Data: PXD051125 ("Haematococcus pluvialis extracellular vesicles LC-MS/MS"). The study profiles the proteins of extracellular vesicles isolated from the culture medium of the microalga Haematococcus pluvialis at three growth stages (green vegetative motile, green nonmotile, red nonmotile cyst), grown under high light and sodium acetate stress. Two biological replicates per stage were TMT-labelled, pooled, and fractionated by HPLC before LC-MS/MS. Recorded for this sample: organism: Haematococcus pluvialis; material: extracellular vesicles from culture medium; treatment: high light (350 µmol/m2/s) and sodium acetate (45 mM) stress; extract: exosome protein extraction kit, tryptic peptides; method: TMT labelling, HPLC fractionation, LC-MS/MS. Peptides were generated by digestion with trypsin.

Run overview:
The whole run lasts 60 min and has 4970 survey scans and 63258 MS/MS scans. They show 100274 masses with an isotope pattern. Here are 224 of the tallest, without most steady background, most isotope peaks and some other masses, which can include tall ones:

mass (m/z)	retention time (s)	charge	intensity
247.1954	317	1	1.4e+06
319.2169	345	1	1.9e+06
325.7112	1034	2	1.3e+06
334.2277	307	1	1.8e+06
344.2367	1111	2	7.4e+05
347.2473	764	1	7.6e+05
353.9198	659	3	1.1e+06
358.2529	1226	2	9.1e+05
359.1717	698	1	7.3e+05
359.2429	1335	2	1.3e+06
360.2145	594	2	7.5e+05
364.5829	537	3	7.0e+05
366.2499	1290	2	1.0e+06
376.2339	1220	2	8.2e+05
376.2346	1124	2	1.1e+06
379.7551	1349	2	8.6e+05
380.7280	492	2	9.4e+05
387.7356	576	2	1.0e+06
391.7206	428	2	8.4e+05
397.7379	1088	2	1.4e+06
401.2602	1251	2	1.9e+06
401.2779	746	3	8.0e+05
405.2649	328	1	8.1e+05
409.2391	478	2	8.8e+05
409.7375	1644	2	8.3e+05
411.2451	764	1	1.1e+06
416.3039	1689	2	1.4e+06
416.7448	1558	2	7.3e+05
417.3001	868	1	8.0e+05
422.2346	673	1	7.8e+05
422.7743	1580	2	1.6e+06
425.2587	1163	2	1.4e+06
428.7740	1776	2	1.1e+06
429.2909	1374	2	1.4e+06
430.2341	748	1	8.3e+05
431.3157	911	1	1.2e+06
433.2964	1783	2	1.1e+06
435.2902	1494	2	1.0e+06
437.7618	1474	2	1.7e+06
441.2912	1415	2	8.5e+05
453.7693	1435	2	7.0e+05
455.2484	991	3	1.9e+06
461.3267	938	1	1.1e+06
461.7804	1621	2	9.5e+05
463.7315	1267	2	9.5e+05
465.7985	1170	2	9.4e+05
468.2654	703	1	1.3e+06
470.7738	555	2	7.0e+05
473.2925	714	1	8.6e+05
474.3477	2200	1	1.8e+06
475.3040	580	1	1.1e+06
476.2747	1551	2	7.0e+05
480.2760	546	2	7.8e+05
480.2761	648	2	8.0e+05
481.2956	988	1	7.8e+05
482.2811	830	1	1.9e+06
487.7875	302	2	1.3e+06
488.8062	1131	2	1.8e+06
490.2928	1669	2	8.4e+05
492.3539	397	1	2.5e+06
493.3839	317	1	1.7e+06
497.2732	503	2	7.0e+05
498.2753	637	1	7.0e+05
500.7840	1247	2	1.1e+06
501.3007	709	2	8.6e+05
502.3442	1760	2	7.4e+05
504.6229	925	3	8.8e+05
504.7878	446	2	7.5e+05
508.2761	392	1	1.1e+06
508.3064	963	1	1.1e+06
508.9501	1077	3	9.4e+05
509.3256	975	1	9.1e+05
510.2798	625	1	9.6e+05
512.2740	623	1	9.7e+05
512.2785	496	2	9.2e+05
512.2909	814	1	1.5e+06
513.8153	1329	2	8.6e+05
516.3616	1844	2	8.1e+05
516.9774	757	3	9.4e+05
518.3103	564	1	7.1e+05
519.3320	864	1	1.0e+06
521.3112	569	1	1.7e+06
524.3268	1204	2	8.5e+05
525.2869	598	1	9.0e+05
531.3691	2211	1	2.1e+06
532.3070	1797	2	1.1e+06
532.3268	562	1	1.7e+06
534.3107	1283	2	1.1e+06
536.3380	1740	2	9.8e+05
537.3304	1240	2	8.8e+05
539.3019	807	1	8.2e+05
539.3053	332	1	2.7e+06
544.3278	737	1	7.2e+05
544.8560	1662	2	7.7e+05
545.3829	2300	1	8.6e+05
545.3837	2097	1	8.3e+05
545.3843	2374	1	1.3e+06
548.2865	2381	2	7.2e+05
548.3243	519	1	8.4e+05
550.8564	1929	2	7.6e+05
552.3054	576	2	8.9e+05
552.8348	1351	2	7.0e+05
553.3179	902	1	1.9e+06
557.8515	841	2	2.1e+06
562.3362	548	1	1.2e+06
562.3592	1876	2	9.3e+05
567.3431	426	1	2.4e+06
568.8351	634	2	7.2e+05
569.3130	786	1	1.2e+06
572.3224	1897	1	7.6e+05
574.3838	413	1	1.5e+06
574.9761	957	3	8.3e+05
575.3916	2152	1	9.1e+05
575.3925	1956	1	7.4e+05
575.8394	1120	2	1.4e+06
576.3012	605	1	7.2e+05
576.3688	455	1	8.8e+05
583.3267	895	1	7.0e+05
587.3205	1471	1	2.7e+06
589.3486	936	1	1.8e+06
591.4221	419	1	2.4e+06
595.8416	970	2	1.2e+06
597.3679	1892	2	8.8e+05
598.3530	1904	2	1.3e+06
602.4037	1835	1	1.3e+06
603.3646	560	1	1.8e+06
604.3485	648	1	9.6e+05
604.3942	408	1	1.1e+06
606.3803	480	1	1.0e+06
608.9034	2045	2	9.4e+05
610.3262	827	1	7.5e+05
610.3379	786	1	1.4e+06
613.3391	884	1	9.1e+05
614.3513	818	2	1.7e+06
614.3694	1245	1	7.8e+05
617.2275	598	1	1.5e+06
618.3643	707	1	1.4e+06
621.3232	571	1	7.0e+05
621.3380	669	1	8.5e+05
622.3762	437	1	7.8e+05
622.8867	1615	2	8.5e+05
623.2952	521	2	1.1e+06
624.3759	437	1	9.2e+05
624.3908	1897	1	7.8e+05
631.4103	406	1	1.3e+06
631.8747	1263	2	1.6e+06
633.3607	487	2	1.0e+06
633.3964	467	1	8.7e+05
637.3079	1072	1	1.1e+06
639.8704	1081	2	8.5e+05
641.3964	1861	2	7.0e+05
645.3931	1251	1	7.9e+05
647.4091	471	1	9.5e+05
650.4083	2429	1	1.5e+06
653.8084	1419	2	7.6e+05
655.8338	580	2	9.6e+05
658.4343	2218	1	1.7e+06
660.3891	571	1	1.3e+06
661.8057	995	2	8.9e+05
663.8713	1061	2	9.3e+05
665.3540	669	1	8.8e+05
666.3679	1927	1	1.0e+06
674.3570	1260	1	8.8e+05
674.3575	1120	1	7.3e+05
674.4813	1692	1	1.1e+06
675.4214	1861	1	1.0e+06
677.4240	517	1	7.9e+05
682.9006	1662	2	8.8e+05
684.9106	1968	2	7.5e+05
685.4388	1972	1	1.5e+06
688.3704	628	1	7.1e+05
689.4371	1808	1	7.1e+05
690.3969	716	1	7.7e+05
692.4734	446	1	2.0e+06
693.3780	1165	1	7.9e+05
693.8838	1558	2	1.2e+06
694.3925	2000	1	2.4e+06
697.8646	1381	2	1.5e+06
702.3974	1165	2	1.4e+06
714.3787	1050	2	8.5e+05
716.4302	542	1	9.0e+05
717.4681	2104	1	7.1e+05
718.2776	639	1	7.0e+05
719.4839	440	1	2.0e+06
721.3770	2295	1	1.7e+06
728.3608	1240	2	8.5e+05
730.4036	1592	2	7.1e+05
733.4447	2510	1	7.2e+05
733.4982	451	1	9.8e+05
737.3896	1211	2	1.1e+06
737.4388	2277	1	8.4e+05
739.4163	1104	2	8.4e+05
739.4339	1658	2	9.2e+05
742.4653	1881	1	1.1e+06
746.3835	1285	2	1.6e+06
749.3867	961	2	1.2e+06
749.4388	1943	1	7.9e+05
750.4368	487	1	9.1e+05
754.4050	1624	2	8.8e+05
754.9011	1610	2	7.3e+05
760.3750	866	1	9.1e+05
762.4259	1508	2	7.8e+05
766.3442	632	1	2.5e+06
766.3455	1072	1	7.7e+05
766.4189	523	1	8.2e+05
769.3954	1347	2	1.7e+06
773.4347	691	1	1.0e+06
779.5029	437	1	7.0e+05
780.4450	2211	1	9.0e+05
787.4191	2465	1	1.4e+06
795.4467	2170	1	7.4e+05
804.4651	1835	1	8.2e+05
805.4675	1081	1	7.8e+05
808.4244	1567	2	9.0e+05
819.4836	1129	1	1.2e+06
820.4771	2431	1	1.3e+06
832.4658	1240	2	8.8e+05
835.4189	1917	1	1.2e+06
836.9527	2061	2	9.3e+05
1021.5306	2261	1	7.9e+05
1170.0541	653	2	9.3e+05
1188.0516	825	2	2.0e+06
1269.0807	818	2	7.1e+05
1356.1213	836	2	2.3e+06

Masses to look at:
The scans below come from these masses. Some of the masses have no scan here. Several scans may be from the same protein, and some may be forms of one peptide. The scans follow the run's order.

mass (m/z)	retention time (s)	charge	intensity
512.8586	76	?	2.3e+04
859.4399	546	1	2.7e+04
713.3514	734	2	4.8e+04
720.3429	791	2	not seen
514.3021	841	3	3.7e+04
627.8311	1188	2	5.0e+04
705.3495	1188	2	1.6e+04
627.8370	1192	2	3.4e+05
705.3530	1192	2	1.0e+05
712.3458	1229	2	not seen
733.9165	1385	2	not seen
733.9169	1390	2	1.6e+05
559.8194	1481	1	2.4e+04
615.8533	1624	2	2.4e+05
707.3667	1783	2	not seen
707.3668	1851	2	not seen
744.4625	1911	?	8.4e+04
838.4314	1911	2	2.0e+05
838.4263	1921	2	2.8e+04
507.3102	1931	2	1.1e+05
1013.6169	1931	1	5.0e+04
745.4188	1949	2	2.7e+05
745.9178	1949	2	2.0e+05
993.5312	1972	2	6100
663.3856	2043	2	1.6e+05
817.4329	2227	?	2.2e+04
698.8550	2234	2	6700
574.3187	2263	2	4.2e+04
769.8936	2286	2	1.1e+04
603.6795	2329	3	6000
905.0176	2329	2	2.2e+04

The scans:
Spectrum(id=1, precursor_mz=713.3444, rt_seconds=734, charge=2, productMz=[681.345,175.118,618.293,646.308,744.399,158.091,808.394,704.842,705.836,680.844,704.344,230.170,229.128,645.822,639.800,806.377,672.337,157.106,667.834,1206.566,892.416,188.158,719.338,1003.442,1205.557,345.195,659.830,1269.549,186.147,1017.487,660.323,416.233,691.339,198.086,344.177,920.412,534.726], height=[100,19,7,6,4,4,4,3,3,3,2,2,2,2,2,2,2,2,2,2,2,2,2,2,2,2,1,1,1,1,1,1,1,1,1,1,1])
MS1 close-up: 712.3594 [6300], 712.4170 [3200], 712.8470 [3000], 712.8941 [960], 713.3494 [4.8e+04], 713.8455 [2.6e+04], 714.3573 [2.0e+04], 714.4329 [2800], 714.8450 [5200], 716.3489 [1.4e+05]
Matched peaks:
  175.118 y1
  808.394 y7
  345.195 b1
  416.233 b2
  618.293 b4
  719.338 b5
  806.377 b6
  920.412 b7
  157.106 y1-18
  158.091 y1-17
  229.128 y2-17
  744.399 y7-64
  1017.487 y10-64
  1003.442 b8-64
  691.339 a5
  892.416 a7
  681.345 p-64^2
  704.344 p-18^2
  230.170 tag ion
  704.842 p-18^2 isotope
Top candidate: [TMT6plex]-DASDTSNM[Oxidation]LAR, almost certain
Source protein: Uncharacterized protein (HaLaN_04179, A0A699YG58, Haematococcus lacustris)

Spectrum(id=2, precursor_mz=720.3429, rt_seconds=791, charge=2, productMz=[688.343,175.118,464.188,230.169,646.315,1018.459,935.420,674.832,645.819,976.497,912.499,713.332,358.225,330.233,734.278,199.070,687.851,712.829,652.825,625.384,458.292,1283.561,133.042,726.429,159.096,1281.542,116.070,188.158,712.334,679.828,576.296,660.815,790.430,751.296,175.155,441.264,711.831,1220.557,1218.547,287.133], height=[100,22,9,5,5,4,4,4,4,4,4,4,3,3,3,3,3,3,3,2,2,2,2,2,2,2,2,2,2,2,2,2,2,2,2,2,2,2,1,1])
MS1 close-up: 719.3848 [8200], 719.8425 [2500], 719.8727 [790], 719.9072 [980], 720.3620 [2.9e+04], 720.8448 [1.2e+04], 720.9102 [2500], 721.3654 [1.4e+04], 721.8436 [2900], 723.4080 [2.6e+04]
Matched peaks:
  175.118 y1
  464.188 y3
  751.296 y6
  935.420 y8
  358.225 b1
  576.296 b3
  790.430 b5
  976.497 b7
  287.133 y2-17
  734.278 y6-17
  1018.459 y9-64
  441.264 b2-64
  625.384 b4-64
  726.429 b5-64
  330.233 a1
  688.343 p-64^2
  711.831 p-17^2
  133.042 imm(C(cam))
  230.169 tag ion
  712.334 p-17^2 isotope
  712.829 p-17^2 2nd isotope
  713.332 p-17^2 3rd isotope
Top candidate: [TMT6plex]-QM[Oxidation]AITADC[Carbamidomethyl]ER, almost certain
Source protein: aspartate--tRNA ligase (HaLaN_06296, A0A699YV59, Haematococcus lacustris)

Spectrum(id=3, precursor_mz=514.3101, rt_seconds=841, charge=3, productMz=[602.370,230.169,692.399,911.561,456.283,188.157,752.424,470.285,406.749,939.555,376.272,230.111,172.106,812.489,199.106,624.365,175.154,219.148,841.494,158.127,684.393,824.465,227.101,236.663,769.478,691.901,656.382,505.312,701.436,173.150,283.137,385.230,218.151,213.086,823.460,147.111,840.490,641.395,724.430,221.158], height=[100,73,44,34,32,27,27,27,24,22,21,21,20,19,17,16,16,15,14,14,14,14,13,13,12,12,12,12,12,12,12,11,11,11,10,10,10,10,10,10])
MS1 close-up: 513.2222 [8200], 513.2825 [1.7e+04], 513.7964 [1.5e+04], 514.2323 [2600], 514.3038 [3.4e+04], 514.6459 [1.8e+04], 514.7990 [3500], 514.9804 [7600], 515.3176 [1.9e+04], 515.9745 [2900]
Matched peaks:
  376.272 y1
  505.312 y2
  602.370 y3
  701.436 y4
  641.395 b4
  385.230 b5^2
  840.490 b6
  939.555 b7
  470.285 b7^2
  624.365 b4-17
  752.424 b5-17
  823.460 b6-17
  812.489 a6
  911.561 a7
  283.137 internal PGQ
  230.169 tag ion
Top candidate: [TMT6plex]-TRPGQAVPEK[TMT6plex], almost certain
Source protein: mitogen-activated protein kinase kinase (HaLaN_23628, A0A699ZSH9, Haematococcus lacustris)

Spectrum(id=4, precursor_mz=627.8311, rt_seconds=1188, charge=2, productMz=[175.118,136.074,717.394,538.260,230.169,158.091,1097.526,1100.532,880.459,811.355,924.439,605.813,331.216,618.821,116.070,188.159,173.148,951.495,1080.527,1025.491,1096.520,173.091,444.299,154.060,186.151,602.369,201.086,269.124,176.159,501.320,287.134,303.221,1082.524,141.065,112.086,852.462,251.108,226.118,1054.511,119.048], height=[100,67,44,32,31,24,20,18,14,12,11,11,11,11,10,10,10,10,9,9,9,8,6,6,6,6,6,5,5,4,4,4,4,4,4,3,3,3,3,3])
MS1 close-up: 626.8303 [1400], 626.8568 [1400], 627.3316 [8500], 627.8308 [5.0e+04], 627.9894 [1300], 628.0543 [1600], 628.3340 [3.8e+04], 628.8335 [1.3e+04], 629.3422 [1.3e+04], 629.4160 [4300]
Matched peaks:
  175.118 y1
  538.260 y4
  811.355 y7
  924.439 y8
  331.216 b1
  444.299 b2
  501.320 b3
  602.369 b4
  717.394 b5
  880.459 b6
  951.495 b7
  1080.527 b8
  158.091 y1-17
  287.134 y2-17
  303.221 a1
  852.462 a6
  618.821 p-18^2
  173.091 internal AE-28
  201.086 internal AE
  112.086 imm(R-17)
  136.074 imm(Y)
  230.169 tag ion
Top candidate: [TMT6plex]-TLGTDYAER, almost certain
Source protein: Prohibitin (HaLaN_11026, A0A699ZH08, Haematococcus lacustris)

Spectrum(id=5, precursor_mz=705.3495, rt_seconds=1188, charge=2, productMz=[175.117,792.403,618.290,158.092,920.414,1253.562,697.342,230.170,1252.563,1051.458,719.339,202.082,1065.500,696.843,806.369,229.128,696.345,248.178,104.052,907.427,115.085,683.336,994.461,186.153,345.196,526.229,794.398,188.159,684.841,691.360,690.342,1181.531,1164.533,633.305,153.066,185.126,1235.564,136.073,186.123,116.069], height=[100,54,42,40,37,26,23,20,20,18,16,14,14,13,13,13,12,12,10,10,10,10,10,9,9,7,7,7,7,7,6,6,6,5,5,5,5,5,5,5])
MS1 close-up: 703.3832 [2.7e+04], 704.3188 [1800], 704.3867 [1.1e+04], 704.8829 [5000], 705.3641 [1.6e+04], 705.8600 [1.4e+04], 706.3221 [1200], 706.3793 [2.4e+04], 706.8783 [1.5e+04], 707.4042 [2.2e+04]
Against scan 1, this peptide measures about 15.99 Da lighter. Shared peaks include that scan's b1, b4, b5, b6, b7 and y1. Moved by the same mass: that scan's y7 to 792.403.
Matched peaks:
  175.117 y1
  691.360 y6
  792.403 y7
  907.427 y8
  994.461 y9
  1065.500 y10
  345.196 b1
  618.290 b4
  719.339 b5
  806.369 b6
  920.414 b7
  1051.458 b8
  1164.533 b9
  1235.564 b10
  158.092 y1-17
  229.128 y2-17
  696.345 p-18^2
  696.843 p-17^2
  185.126 internal LA
  202.082 internal SN
  104.052 imm(M)
  230.170 tag ion
Top candidate: [TMT6plex]-DASDTSNMLAR, almost certain
Source protein: Uncharacterized protein (HaLaN_04179, A0A699YG58, Haematococcus lacustris)

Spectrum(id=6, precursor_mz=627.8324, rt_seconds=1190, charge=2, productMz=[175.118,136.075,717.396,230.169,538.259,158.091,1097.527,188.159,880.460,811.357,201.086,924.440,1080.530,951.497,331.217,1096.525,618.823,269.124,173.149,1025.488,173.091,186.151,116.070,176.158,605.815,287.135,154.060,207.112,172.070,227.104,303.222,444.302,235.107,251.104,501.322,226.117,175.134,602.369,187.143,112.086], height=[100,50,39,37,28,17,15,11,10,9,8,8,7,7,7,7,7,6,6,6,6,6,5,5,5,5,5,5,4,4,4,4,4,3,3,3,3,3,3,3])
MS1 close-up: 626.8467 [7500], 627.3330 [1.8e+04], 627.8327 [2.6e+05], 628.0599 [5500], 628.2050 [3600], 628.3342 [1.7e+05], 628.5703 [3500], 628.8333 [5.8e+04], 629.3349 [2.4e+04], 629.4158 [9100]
Same precursor as scan 4 and at about the same time. Recurring here: scan 4's b5, b6, b7, b8, y1, y4, y7 and y8.
Matched peaks:
  175.118 y1
  538.259 y4
  811.357 y7
  924.440 y8
  331.217 b1
  444.302 b2
  501.322 b3
  602.369 b4
  717.396 b5
  880.460 b6
  951.497 b7
  1080.530 b8
  158.091 y1-17
  287.135 y2-17
  303.222 a1
  618.823 p-18^2
  173.091 internal AE-28
  201.086 internal AE
  207.112 internal YA-28
  235.107 internal YA
  112.086 imm(R-17)
  136.075 imm(Y)
  230.169 tag ion
Top candidate: [TMT6plex]-TLGTDYAER, almost certain
Source protein: Prohibitin (HaLaN_11026, A0A699ZH08, Haematococcus lacustris)

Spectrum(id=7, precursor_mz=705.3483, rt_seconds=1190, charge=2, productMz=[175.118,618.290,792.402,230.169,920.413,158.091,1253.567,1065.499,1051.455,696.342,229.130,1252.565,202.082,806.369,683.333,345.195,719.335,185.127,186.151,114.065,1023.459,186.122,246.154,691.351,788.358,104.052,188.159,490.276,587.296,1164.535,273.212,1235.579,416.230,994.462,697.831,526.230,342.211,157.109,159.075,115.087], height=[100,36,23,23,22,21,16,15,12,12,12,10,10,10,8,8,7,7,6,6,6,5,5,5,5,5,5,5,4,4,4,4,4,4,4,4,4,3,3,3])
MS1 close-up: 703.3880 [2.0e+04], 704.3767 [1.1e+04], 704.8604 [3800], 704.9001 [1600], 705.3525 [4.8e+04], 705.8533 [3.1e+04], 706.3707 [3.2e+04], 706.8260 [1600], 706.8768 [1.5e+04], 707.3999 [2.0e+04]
The same precursor as scan 5 and at about the same time. Recurring here: scan 5's b8, b9, b10, y1, y6, y7, y9 and y10.
Matched peaks:
  175.118 y1
  246.154 y2
  490.276 y4
  691.351 y6
  792.402 y7
  994.462 y9
  1065.499 y10
  345.195 b1
  416.230 b2
  618.290 b4
  719.335 b5
  806.369 b6
  920.413 b7
  1051.455 b8
  1164.535 b9
  1235.579 b10
  157.109 y1-18
  158.091 y1-17
  229.130 y2-17
  342.211 y3-17
  587.296 y5-17
  788.358 b6-18
  1023.459 a8
  696.342 p-18^2
  159.075 internal AS
  185.127 internal LA
  202.082 internal SN
  104.052 imm(M)
  230.169 tag ion
Top candidate: [TMT6plex]-DASDTSNMLAR, almost certain
Source protein: Uncharacterized protein (HaLaN_04179, A0A699YG58, Haematococcus lacustris)

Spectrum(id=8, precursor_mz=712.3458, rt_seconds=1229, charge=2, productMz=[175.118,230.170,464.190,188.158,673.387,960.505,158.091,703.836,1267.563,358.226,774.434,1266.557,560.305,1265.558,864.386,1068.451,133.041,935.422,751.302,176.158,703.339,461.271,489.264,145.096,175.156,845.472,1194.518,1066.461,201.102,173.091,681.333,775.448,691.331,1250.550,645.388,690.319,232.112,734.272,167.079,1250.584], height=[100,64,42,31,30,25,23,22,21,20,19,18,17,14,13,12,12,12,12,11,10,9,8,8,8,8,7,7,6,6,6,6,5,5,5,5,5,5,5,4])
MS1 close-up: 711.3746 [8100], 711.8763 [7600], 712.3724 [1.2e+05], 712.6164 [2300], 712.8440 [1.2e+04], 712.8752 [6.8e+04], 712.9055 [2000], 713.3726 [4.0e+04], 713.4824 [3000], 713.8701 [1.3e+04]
Against scan 2, the neutral mass is about 15.99 Da lighter. The peaks in common include that scan's b1, y1, y3, y6 and y8. Moved by the same mass: that scan's b3 to 560.305, b5 to 774.434, b7 to 960.505.
Matched peaks:
  175.118 y1
  464.190 y3
  751.302 y6
  864.386 y7
  935.422 y8
  1066.461 y9
  358.226 b1
  489.264 b2
  560.305 b3
  673.387 b4
  774.434 b5
  845.472 b6
  960.505 b7
  158.091 y1-17
  734.272 y6-17
  461.271 a2
  703.339 p-18^2
  703.836 p-17^2
  145.096 internal TA-28
  173.091 internal TA
  133.041 imm(C(cam))
  230.170 tag ion
Top candidate: [TMT6plex]-QMAITADC[Carbamidomethyl]ER, almost certain
Source protein: aspartate--tRNA ligase (HaLaN_06296, A0A699YV59, Haematococcus lacustris)

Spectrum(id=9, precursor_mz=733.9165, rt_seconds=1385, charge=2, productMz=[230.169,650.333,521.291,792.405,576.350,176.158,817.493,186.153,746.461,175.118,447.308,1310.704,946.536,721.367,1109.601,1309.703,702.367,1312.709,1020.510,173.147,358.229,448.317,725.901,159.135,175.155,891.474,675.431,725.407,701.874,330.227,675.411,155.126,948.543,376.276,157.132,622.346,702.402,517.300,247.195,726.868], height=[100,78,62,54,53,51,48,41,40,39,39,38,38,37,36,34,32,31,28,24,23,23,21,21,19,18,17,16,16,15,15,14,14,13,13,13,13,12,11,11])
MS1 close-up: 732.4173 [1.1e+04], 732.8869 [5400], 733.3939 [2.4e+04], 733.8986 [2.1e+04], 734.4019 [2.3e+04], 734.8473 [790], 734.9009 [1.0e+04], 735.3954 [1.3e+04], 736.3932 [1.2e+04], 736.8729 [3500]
Matched peaks:
  376.276 y1
  447.308 y2
  576.350 y3
  675.431 y4
  746.461 y5
  817.493 y6
  946.536 y7
  1109.601 y8
  358.229 b1
  521.291 b2
  650.333 b3
  721.367 b4
  792.405 b5
  891.474 b6
  1020.510 b7
  622.346 a3
  725.407 p-17^2
  230.169 tag ion
Top candidate: [TMT6plex]-QYEAAVEAK[TMT6plex], almost certain
Source protein: Prohibitin (HaLaN_11026, A0A699ZH08, Haematococcus lacustris)

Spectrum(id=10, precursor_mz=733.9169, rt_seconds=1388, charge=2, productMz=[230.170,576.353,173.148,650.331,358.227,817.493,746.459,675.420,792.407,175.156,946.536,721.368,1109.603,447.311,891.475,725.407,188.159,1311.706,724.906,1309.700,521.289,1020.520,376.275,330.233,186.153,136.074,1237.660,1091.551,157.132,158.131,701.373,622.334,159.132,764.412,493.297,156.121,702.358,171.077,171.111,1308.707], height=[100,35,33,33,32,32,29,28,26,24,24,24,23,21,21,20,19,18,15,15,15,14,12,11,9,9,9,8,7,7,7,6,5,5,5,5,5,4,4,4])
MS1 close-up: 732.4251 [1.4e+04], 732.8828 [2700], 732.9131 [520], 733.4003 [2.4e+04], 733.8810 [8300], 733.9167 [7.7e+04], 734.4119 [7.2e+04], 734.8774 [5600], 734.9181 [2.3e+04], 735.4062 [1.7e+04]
The same precursor as scan 9 and at about the same time. Recurring here: that scan's y1, y2, y3, y4, y5, y6, y7 and y8.
Matched peaks:
  376.275 y1
  447.311 y2
  576.353 y3
  675.420 y4
  746.459 y5
  817.493 y6
  946.536 y7
  1109.603 y8
  358.227 b1
  521.289 b2
  650.331 b3
  721.368 b4
  792.407 b5
  891.475 b6
  1020.520 b7
  1091.551 b8
  330.233 a1
  493.297 a2
  622.334 a3
  764.412 a5
  724.906 p-18^2
  725.407 p-17^2
  171.111 internal AV
  136.074 imm(Y)
  230.170 tag ion
Top candidate: [TMT6plex]-QYEAAVEAK[TMT6plex], almost certain
Source protein: Prohibitin (HaLaN_11026, A0A699ZH08, Haematococcus lacustris)

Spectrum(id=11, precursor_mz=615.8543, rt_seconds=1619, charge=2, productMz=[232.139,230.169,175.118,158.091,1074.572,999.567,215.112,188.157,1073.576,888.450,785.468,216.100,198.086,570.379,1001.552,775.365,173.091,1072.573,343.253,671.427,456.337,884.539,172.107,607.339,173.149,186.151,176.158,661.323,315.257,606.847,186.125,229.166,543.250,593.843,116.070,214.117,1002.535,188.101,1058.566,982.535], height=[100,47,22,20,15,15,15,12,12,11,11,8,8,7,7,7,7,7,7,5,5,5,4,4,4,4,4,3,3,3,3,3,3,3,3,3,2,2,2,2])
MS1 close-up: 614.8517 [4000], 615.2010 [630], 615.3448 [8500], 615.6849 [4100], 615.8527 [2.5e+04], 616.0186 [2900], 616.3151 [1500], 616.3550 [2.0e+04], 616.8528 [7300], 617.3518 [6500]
Matched peaks:
  175.118 y1
  232.139 y2
  661.323 y6
  775.365 y7
  888.450 y8
  343.253 b1
  456.337 b2
  570.379 b3
  671.427 b4
  785.468 b5
  884.539 b6
  999.567 b7
  158.091 y1-17
  215.112 y2-17
  543.250 y5-17
  982.535 b7-17
  315.257 a1
  606.847 p-18^2
  607.339 p-17^2
  186.125 internal NV-28
  214.117 internal NV
  230.169 tag ion
Top candidate: [TMT6plex]-LLNTNVDGR, almost certain
Source protein: 40S ribosomal protein S18 (HaLaN_06628, A0A699Z6R4, Haematococcus lacustris)

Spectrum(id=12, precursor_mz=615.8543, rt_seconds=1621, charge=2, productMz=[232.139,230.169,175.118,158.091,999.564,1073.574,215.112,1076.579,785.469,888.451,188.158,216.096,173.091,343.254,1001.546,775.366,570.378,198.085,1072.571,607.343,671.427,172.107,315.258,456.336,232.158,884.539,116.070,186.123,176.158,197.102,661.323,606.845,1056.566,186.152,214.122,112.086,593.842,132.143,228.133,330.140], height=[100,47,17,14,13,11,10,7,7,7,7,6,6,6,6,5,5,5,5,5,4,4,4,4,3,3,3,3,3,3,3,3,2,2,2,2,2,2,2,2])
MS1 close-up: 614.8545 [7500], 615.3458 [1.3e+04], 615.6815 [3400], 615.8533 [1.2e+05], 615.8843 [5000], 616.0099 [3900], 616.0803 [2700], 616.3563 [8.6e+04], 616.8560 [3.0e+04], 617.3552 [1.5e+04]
The same precursor as scan 11 and at about the same time. Shared peaks include scan 11's b5, b6, b7, y1, y2, y6, y7 and y8.
Matched peaks:
  175.118 y1
  232.139 y2
  661.323 y6
  775.366 y7
  888.451 y8
  343.254 b1
  456.336 b2
  570.378 b3
  671.427 b4
  785.469 b5
  884.539 b6
  999.564 b7
  158.091 y1-17
  215.112 y2-17
  330.140 y3-17
  315.258 a1
  606.845 p-18^2
  607.343 p-17^2
  198.085 internal NT-18
  216.096 internal NT
  228.133 internal LN
  112.086 imm(R-17)
  230.169 tag ion
Top candidate: [TMT6plex]-LLNTNVDGR, almost certain
Source protein: 40S ribosomal protein S18 (HaLaN_06628, A0A699Z6R4, Haematococcus lacustris)

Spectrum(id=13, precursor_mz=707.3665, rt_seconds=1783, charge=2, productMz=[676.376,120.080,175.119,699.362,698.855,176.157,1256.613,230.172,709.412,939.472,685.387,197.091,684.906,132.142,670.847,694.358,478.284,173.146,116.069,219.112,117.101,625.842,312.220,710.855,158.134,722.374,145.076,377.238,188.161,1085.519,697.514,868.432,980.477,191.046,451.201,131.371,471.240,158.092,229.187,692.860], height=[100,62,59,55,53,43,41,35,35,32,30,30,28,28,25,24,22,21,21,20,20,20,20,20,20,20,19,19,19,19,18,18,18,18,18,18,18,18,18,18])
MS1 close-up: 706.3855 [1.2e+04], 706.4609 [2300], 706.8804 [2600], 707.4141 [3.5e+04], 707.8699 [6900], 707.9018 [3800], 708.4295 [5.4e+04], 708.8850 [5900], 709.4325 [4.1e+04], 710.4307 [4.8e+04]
Matched peaks:
  175.119 y1
  478.284 b2
  868.432 b5
  939.472 b6
  158.092 y1-17
  698.855 p-17^2
  120.080 imm(F)
  230.172 tag ion
  699.362 p-17^2 isotope
Top candidate: [TMT6plex]-TFNEFASNVR, highly likely
Source protein: Uncharacterized protein (HaLaN_04179, A0A699YG58, Haematococcus lacustris)

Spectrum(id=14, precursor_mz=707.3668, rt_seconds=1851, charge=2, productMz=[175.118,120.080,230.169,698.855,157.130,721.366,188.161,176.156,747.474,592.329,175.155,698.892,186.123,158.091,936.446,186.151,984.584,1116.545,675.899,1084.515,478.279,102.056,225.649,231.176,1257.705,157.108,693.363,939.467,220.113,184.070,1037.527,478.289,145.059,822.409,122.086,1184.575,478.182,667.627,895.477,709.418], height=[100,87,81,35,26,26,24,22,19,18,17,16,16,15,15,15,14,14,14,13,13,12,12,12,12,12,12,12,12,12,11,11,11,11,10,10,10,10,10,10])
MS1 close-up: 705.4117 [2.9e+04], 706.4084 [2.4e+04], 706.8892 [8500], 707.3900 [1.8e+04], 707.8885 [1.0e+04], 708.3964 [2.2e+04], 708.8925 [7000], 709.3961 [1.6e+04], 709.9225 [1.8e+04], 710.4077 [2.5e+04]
The same precursor as scan 13. The peaks in common include that scan's b2, b6 and y1.
Matched peaks:
  175.118 y1
  693.363 y6
  822.409 y7
  936.446 y8
  478.289 b2
  592.329 b3
  721.366 b4
  939.467 b6
  157.108 y1-18
  158.091 y1-17
  698.855 p-17^2
  120.080 imm(F)
  230.169 tag ion
Top candidate: [TMT6plex]-TFNEFASNVR, almost certain
Source protein: Uncharacterized protein (HaLaN_04179, A0A699YG58, Haematococcus lacustris)

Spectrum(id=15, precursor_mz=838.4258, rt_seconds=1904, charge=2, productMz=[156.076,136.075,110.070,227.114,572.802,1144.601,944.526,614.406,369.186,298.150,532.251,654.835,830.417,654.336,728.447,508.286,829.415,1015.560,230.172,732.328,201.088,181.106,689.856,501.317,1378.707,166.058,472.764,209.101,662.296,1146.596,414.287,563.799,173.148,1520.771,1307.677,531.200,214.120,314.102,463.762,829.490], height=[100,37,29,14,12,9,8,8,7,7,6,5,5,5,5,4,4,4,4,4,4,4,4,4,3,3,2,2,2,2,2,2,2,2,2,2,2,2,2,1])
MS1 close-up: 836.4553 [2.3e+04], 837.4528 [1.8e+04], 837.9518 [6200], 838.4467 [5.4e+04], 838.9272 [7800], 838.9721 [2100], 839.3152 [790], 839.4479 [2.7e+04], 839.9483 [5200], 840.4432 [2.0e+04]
Matched peaks:
  156.076 y1
  227.114 y2
  298.150 y3
  369.186 y4
  532.251 y5
  732.328 y7
  414.287 b2
  501.317 b3
  614.406 b4
  728.447 b5
  829.490 b6
  944.526 b7
  1015.560 b8
  1144.601 b9
  1307.677 b10
  1378.707 b11
  1520.771 b13
  209.101 y2-18
  829.415 p-18^2
  201.088 internal AE
  110.070 imm(H)
  136.075 imm(Y)
  230.172 tag ion
Top candidate: [TMT6plex]-LASINTDAEYAAAH, almost certain
Source protein: Uncharacterized protein (HaLaN_04179, A0A699YG58, Haematococcus lacustris)

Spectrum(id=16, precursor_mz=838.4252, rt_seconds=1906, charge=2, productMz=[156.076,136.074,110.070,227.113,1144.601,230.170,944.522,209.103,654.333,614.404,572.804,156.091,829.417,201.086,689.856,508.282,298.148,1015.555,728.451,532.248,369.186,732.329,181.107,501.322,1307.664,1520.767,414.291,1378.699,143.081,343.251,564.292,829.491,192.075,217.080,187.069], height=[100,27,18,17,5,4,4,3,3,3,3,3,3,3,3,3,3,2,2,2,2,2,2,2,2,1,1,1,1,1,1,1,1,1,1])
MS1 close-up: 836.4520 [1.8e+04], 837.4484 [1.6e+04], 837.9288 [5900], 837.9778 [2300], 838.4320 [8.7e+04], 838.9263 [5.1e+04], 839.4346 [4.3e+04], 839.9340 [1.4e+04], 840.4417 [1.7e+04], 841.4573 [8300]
The same precursor as scan 15 and at about the same time. Shared peaks include that scan's b11, b13, y1, y2, y3, y4, y5 and y7.
Matched peaks:
  156.076 y1
  227.113 y2
  298.148 y3
  369.186 y4
  532.248 y5
  732.329 y7
  343.251 b1
  414.291 b2
  501.322 b3
  614.404 b4
  728.451 b5
  829.491 b6
  944.522 b7
  1015.555 b8
  1144.601 b9
  1307.664 b10
  1378.699 b11
  1520.767 b13
  209.103 y2-18
  829.417 p-18^2
  143.081 internal AA
  187.069 internal DA
  201.086 internal AE
  217.080 internal TD
  110.070 imm(H)
  136.074 imm(Y)
  230.170 tag ion
Top candidate: [TMT6plex]-LASINTDAEYAAAH, almost certain
Source protein: Uncharacterized protein (HaLaN_04179, A0A699YG58, Haematococcus lacustris)

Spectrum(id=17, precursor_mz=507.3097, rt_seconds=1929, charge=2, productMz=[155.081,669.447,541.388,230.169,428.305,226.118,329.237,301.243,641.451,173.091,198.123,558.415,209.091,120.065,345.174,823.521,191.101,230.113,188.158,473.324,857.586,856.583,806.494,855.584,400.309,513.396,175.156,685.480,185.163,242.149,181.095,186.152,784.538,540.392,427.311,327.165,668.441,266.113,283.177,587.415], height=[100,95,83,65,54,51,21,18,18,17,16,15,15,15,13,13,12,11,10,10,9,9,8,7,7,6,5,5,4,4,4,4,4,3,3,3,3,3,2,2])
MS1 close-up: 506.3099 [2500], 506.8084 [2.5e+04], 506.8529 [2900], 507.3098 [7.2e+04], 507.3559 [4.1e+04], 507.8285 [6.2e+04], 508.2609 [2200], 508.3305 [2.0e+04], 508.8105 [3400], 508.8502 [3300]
Matched peaks:
  120.065 y1
  191.101 y2
  345.174 y4
  329.237 b1
  428.305 b2
  541.388 b3
  669.447 b4
  823.521 b6
  173.091 y2-18
  230.113 y3-18
  327.165 y4-18
  806.494 b6-17
  301.243 a1
  400.309 a2
  513.396 a3
  641.451 a4
  155.081 internal PG
  198.123 internal QP-28
  226.118 internal QP
  242.149 internal LQ
  230.169 tag ion
Top candidate: [TMT6plex]-VVLQPGAT, almost certain
Source protein: Uncharacterized protein (HaLaN_04179, A0A699YG58, Haematococcus lacustris)

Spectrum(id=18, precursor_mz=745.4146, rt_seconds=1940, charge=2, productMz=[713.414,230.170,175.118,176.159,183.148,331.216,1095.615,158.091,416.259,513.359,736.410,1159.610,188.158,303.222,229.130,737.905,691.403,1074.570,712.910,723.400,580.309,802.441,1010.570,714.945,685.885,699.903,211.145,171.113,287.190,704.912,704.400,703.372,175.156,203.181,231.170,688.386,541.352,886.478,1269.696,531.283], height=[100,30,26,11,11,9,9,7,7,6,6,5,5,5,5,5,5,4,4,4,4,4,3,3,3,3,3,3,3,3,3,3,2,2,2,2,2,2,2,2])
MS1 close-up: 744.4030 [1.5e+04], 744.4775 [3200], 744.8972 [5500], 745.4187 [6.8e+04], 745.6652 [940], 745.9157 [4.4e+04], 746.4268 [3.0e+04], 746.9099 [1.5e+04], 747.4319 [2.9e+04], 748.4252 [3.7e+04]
Matched peaks:
  175.118 y1
  416.259 y4
  531.283 y5
  703.372 y7
  802.441 y8
  1159.610 y11
  580.309 y11^2
  331.216 b1
  541.352 b3
  688.386 b4
  1074.570 b8
  158.091 y1-17
  229.130 y2-17
  1095.615 y11-64
  1010.570 b8-64
  303.222 a1
  513.359 a3
  713.414 p-64^2
  736.410 p-18^2
  230.170 tag ion
Top candidate: [TMT6plex]-TPIM[Oxidation]VATDVAAR, almost certain
Source protein: RNA helicase (HaLaN_14518, A0A699Z5I1, Haematococcus lacustris)

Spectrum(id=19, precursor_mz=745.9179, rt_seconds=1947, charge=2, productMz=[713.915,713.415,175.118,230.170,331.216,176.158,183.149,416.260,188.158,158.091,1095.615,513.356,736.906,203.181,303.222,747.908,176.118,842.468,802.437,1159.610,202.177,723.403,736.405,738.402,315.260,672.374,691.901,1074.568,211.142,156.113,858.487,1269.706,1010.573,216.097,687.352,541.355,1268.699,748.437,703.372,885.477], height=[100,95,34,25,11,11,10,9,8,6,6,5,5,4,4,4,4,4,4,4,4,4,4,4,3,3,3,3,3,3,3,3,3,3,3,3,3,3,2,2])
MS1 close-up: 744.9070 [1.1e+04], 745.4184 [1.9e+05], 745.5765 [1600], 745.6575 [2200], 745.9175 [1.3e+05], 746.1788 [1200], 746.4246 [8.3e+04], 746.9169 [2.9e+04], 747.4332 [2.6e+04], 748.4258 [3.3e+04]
Matched peaks:
  175.118 y1
  416.260 y4
  703.372 y7
  802.437 y8
  1159.610 y11
  331.216 b1
  541.355 b3
  858.487 b6
  1074.568 b8
  158.091 y1-17
  885.477 y9-64
  1095.615 y11-64
  1010.573 b8-64
  303.222 a1
  513.356 a3
  713.415 p-64^2
  736.405 p-18^2
  736.906 p-17^2
  230.170 tag ion
  713.915 p-64^2 isotope
Top candidate: [TMT6plex]-TPIM[Oxidation]VATDVAAR via the M+1 peak, almost certain
Source protein: RNA helicase (HaLaN_14518, A0A699Z5I1, Haematococcus lacustris)

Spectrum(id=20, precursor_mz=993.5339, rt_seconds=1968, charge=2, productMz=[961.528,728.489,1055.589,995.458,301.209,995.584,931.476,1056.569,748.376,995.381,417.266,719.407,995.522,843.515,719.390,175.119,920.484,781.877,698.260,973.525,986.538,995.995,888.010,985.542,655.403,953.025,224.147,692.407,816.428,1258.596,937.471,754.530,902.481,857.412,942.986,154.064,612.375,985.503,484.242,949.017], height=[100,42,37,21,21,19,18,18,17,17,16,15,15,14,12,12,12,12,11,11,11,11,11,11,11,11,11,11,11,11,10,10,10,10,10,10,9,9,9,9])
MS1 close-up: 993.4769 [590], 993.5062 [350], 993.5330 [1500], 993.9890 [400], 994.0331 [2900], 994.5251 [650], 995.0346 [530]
Matched peaks:
  728.489 y5
  843.515 y6
  1055.589 y8
  301.209 b1
  719.390 b5
  931.476 b7
  1258.596 b10
  655.403 b5-64
Top candidate: [TMT6plex]-AVM[Oxidation]TAPDPDDPLAAK[TMT6plex], more likely than not
Source protein: aspartate--tRNA ligase (HaLaN_06296, A0A699YV59, Haematococcus lacustris), if the peptide is right

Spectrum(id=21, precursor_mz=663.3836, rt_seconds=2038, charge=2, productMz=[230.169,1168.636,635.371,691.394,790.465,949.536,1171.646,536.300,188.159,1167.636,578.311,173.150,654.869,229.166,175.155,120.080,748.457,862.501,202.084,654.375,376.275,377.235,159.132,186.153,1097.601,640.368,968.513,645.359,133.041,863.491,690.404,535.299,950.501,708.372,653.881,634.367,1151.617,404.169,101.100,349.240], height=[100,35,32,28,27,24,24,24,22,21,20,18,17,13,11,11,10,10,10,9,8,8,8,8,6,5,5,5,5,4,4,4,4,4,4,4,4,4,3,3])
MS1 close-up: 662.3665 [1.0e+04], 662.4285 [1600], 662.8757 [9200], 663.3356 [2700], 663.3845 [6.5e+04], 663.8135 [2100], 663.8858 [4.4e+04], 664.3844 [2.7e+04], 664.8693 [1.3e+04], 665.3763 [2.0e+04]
Matched peaks:
  376.275 y1
  536.300 y2
  635.371 y3
  748.457 y4
  862.501 y5
  949.536 y6
  377.235 b1
  578.311 b3
  691.394 b4
  790.465 b5
  950.501 b6
  349.240 a1
  654.375 p-18^2
  654.869 p-17^2
  202.084 internal SN
  120.080 imm(F)
  133.041 imm(C(cam))
  230.169 tag ion
Top candidate: [TMT6plex]-FSNIVC[Carbamidomethyl]K[TMT6plex], almost certain
Source protein: 40S ribosomal protein S18 (HaLaN_06628, A0A699Z6R4, Haematococcus lacustris)

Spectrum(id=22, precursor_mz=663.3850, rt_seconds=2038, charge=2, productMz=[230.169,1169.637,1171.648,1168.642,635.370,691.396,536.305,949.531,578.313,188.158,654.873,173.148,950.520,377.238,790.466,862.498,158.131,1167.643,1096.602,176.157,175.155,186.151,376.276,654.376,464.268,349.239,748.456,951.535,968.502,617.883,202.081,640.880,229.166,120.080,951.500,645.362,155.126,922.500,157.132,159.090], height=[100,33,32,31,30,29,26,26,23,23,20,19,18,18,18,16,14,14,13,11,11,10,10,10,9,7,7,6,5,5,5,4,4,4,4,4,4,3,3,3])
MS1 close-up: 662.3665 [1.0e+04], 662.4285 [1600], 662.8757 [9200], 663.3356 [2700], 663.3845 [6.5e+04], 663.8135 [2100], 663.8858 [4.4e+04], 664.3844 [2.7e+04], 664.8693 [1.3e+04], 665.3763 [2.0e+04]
The same precursor as scan 21 and at about the same time. Shared peaks include that scan's b4, b5, y1, y2, y3, y4, y5 and y6.
Matched peaks:
  376.276 y1
  536.305 y2
  635.370 y3
  748.456 y4
  862.498 y5
  949.531 y6
  377.238 b1
  464.268 b2
  578.313 b3
  691.396 b4
  790.466 b5
  349.239 a1
  654.376 p-18^2
  654.873 p-17^2
  202.081 internal SN
  120.080 imm(F)
  230.169 tag ion
Top candidate: [TMT6plex]-FSNIVC[Carbamidomethyl]K[TMT6plex], almost certain
Source protein: 40S ribosomal protein S18 (HaLaN_06628, A0A699Z6R4, Haematococcus lacustris)

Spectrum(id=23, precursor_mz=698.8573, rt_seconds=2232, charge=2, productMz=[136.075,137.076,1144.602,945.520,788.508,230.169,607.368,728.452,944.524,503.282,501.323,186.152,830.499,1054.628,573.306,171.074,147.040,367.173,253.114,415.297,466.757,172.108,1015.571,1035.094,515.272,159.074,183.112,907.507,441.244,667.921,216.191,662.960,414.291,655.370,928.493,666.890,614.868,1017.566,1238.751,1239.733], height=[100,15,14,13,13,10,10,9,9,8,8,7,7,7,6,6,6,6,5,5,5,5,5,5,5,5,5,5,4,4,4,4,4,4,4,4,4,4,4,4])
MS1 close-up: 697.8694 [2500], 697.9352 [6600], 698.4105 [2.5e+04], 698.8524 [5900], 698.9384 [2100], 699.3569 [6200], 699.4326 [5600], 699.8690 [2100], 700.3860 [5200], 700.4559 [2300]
Relative to scan 16, the neutral mass is about 279.14 Da lighter. Recurring here: that scan's b2, b3, b5, b7, b8 and b9.
Matched peaks:
  414.291 b2
  501.323 b3
  728.452 b5
  944.524 b7
  1015.571 b8
  1144.602 b9
  136.075 imm(Y)
  230.169 tag ion
  137.076 imm(Y) isotope
Top candidate: [TMT6plex]-LASINTDAEYA, almost certain
Source protein: Uncharacterized protein (HaLaN_04179, A0A699YG58, Haematococcus lacustris)

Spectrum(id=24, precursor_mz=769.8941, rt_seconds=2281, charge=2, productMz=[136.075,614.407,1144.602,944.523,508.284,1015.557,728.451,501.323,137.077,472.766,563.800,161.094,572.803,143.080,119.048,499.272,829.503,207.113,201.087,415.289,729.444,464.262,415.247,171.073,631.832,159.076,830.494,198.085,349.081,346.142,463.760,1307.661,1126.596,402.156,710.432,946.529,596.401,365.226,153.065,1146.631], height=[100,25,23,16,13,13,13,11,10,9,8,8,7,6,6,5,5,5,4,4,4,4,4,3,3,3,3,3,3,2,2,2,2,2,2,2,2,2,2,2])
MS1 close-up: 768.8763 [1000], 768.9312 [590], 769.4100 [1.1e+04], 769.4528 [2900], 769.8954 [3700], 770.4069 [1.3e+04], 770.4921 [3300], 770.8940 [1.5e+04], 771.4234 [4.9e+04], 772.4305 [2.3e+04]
Compared with scan 16, the neutral mass is about 137.06 Da lighter. Recurring here: scan 16's b3, b4, b5, b6, b7, b8, b9 and b10.
Matched peaks:
  161.094 y2
  501.323 b3
  614.407 b4
  728.451 b5
  829.503 b6
  944.523 b7
  1015.557 b8
  1144.602 b9
  1307.661 b10
  143.080 y2-18
  596.401 b4-18
  710.432 b5-18
  1126.596 b9-18
  159.076 internal AS
  201.087 internal AE
  136.075 imm(Y)
  137.077 imm(Y) isotope
Top candidate: [TMT6plex]-LASINTDAEYAAA, almost certain
Source protein: Uncharacterized protein (HaLaN_04179, A0A699YG58, Haematococcus lacustris)

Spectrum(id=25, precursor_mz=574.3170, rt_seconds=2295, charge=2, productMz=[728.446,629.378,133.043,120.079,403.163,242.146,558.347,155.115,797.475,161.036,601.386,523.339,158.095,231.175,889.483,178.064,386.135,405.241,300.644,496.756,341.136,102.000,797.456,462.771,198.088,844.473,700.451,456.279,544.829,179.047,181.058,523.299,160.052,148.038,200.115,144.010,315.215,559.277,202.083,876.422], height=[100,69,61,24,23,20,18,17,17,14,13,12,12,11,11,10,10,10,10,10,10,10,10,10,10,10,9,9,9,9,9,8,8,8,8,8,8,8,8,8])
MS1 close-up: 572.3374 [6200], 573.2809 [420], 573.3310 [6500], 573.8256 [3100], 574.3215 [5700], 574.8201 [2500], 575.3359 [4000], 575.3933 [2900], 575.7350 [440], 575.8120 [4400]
Matched peaks:
  558.347 b3
  629.378 b4
  728.446 b5
  403.163 y3-17
  601.386 a4
  700.451 a5
  133.043 imm(C(cam))
Top candidate: [TMT6plex]-LQSAVC[Carbamidomethyl]QL, less likely
Source protein: aspartate--tRNA ligase (HaLaN_06296, A0A699YV59, Haematococcus lacustris), if the peptide is right

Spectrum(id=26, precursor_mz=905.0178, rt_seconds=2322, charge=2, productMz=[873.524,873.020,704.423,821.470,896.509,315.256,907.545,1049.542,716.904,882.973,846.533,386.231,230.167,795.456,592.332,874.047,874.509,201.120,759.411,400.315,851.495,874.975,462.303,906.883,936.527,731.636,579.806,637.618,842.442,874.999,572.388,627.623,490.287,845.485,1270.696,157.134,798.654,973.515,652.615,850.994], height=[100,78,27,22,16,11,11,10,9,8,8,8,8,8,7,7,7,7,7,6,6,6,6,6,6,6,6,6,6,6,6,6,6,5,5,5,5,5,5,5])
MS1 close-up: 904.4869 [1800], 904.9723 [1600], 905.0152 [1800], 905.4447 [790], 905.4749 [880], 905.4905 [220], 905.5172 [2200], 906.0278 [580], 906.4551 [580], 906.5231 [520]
Matched peaks:
  821.470 y5
  490.287 b2
  704.423 b4
  1270.696 b10
  315.256 a1
  462.303 a2
  873.020 p-64^2
  896.509 p-17^2
  873.524 p-64^2 isotope
Top candidate: [TMT6plex]-LM[Oxidation]TIVANPANYK[TMT6plex], highly likely
Source protein: 40S ribosomal protein S18 (HaLaN_06628, A0A699Z6R4, Haematococcus lacustris)

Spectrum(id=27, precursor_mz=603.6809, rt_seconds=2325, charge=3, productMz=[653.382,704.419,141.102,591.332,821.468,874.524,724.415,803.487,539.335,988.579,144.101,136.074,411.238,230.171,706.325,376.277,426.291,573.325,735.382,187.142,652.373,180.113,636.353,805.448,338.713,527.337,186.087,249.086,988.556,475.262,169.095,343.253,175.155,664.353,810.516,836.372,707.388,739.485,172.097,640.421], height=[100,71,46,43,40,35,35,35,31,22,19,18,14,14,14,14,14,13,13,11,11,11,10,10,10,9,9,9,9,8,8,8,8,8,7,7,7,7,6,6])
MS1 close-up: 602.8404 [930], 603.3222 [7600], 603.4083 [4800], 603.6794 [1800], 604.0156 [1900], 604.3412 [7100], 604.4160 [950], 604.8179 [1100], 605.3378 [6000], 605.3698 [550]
Matched peaks:
  376.277 y1
  539.335 y2
  653.382 y3
  724.415 y4
  821.468 y5
  411.238 y5^2
  343.253 b1
  591.332 b3
  704.419 b4
  803.487 b5
  874.524 b6
  636.353 y3-17
  707.388 y4-17
  426.291 b2-64
  527.337 b3-64
  573.325 b3-18
  640.421 b4-64
  739.485 b5-64
  141.102 internal PA-28
  169.095 internal PA
  186.087 internal AN
  136.074 imm(Y)
  230.171 tag ion
Top candidate: [TMT6plex]-LM[Oxidation]TIVANPANYK[TMT6plex], almost certain
Source protein: 40S ribosomal protein S18 (HaLaN_06628, A0A699Z6R4, Haematococcus lacustris)

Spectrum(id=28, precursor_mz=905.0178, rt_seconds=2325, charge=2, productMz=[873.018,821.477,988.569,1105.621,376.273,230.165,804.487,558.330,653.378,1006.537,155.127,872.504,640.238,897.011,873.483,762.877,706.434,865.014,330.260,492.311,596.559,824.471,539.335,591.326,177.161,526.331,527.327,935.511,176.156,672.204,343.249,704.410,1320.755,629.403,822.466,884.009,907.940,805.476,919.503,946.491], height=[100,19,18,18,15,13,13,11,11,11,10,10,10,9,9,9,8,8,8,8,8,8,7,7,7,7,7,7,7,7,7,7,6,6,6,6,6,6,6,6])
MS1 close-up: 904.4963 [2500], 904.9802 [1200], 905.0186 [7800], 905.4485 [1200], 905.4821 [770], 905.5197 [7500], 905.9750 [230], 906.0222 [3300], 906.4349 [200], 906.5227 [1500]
Same neutral mass as scan 27, in a different charge state and at about the same time. Shared peaks include scan 27's b1, b3, b4, y1, y2, y3 and y5.
Matched peaks:
  376.273 y1
  539.335 y2
  653.378 y3
  821.477 y5
  935.511 y6
  1006.537 y7
  1105.621 y8
  343.249 b1
  591.326 b3
  704.410 b4
  988.569 b7
  873.018 p-64^2
Top candidate: [TMT6plex]-LM[Oxidation]TIVANPANYK[TMT6plex], almost certain
Source protein: 40S ribosomal protein S18 (HaLaN_06628, A0A699Z6R4, Haematococcus lacustris)

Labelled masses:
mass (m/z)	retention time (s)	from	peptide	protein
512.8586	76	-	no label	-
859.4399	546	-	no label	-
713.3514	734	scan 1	[TMT6plex]-DASDTSNM[Oxidation]LAR	Uncharacterized protein (A0A699YG58)
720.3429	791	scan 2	[TMT6plex]-QM[Oxidation]AITADC[Carbamidomethyl]ER	aspartate--tRNA ligase (A0A699YV59)
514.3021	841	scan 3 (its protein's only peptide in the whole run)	[TMT6plex]-TRPGQAVPEK[TMT6plex]	mitogen-activated protein kinase kinase (A0A699ZSH9) (rests on one peptide)
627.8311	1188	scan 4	[TMT6plex]-TLGTDYAER	Prohibitin (A0A699ZH08)
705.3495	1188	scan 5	[TMT6plex]-DASDTSNMLAR	Uncharacterized protein (A0A699YG58)
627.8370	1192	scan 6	[TMT6plex]-TLGTDYAER	Prohibitin (A0A699ZH08)
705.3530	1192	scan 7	[TMT6plex]-DASDTSNMLAR	Uncharacterized protein (A0A699YG58)
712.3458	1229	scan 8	[TMT6plex]-QMAITADC[Carbamidomethyl]ER	aspartate--tRNA ligase (A0A699YV59)
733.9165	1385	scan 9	[TMT6plex]-QYEAAVEAK[TMT6plex]	Prohibitin (A0A699ZH08)
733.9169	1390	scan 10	[TMT6plex]-QYEAAVEAK[TMT6plex]	Prohibitin (A0A699ZH08)
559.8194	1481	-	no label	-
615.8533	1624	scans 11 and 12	[TMT6plex]-LLNTNVDGR	40S ribosomal protein S18 (A0A699Z6R4)
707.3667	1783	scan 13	[TMT6plex]-TFNEFASNVR	Uncharacterized protein (A0A699YG58)
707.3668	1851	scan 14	[TMT6plex]-TFNEFASNVR	Uncharacterized protein (A0A699YG58)
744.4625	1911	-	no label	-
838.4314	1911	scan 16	[TMT6plex]-LASINTDAEYAAAH	Uncharacterized protein (A0A699YG58)
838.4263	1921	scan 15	[TMT6plex]-LASINTDAEYAAAH	Uncharacterized protein (A0A699YG58)
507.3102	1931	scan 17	[TMT6plex]-VVLQPGAT	Uncharacterized protein (A0A699YG58)
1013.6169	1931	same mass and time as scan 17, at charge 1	[TMT6plex]-VVLQPGAT	Uncharacterized protein (A0A699YG58)
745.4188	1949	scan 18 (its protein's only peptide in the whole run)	[TMT6plex]-TPIM[Oxidation]VATDVAAR	RNA helicase (A0A699Z5I1) (rests on one peptide)
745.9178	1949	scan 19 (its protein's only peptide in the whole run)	[TMT6plex]-TPIM[Oxidation]VATDVAAR via the M+1 peak	RNA helicase (A0A699Z5I1) (rests on one peptide)
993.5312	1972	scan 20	[TMT6plex]-AVM[Oxidation]TAPDPDDPLAAK[TMT6plex] (uncertain)	aspartate--tRNA ligase (A0A699YV59), if the peptide is right
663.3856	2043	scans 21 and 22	[TMT6plex]-FSNIVC[Carbamidomethyl]K[TMT6plex]	40S ribosomal protein S18 (A0A699Z6R4)
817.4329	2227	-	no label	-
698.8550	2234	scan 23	[TMT6plex]-LASINTDAEYA	Uncharacterized protein (A0A699YG58)
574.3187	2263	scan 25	[TMT6plex]-LQSAVC[Carbamidomethyl]QL (only a guess)	aspartate--tRNA ligase (A0A699YV59), if the peptide is right
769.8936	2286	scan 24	[TMT6plex]-LASINTDAEYAAA	Uncharacterized protein (A0A699YG58)
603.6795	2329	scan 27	[TMT6plex]-LM[Oxidation]TIVANPANYK[TMT6plex]	40S ribosomal protein S18 (A0A699Z6R4)
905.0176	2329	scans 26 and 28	[TMT6plex]-LM[Oxidation]TIVANPANYK[TMT6plex]	40S ribosomal protein S18 (A0A699Z6R4)

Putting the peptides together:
- Scans 1, 5, 7, 13, 14, 15, 16, 17, 23 and 24: 6 peptides of Uncharacterized protein (HaLaN_04179, A0A699YG58, Haematococcus lacustris). These scans cover residues 26-33, 65-78, 124-134 and 136-145 of its 179 residues.
- Scans 4, 6, 9 and 10: 2 peptides of Prohibitin (HaLaN_11026, A0A699ZH08, Haematococcus lacustris). These scans cover residues 53-61 and 122-130 of its 132 residues.
- Scans 11, 12, 21, 22, 26, 27 and 28: 3 peptides of 40S ribosomal protein S18 (HaLaN_06628, A0A699Z6R4, Haematococcus lacustris). These scans cover residues 56-64, 81-87 and 108-119 of its 222 residues.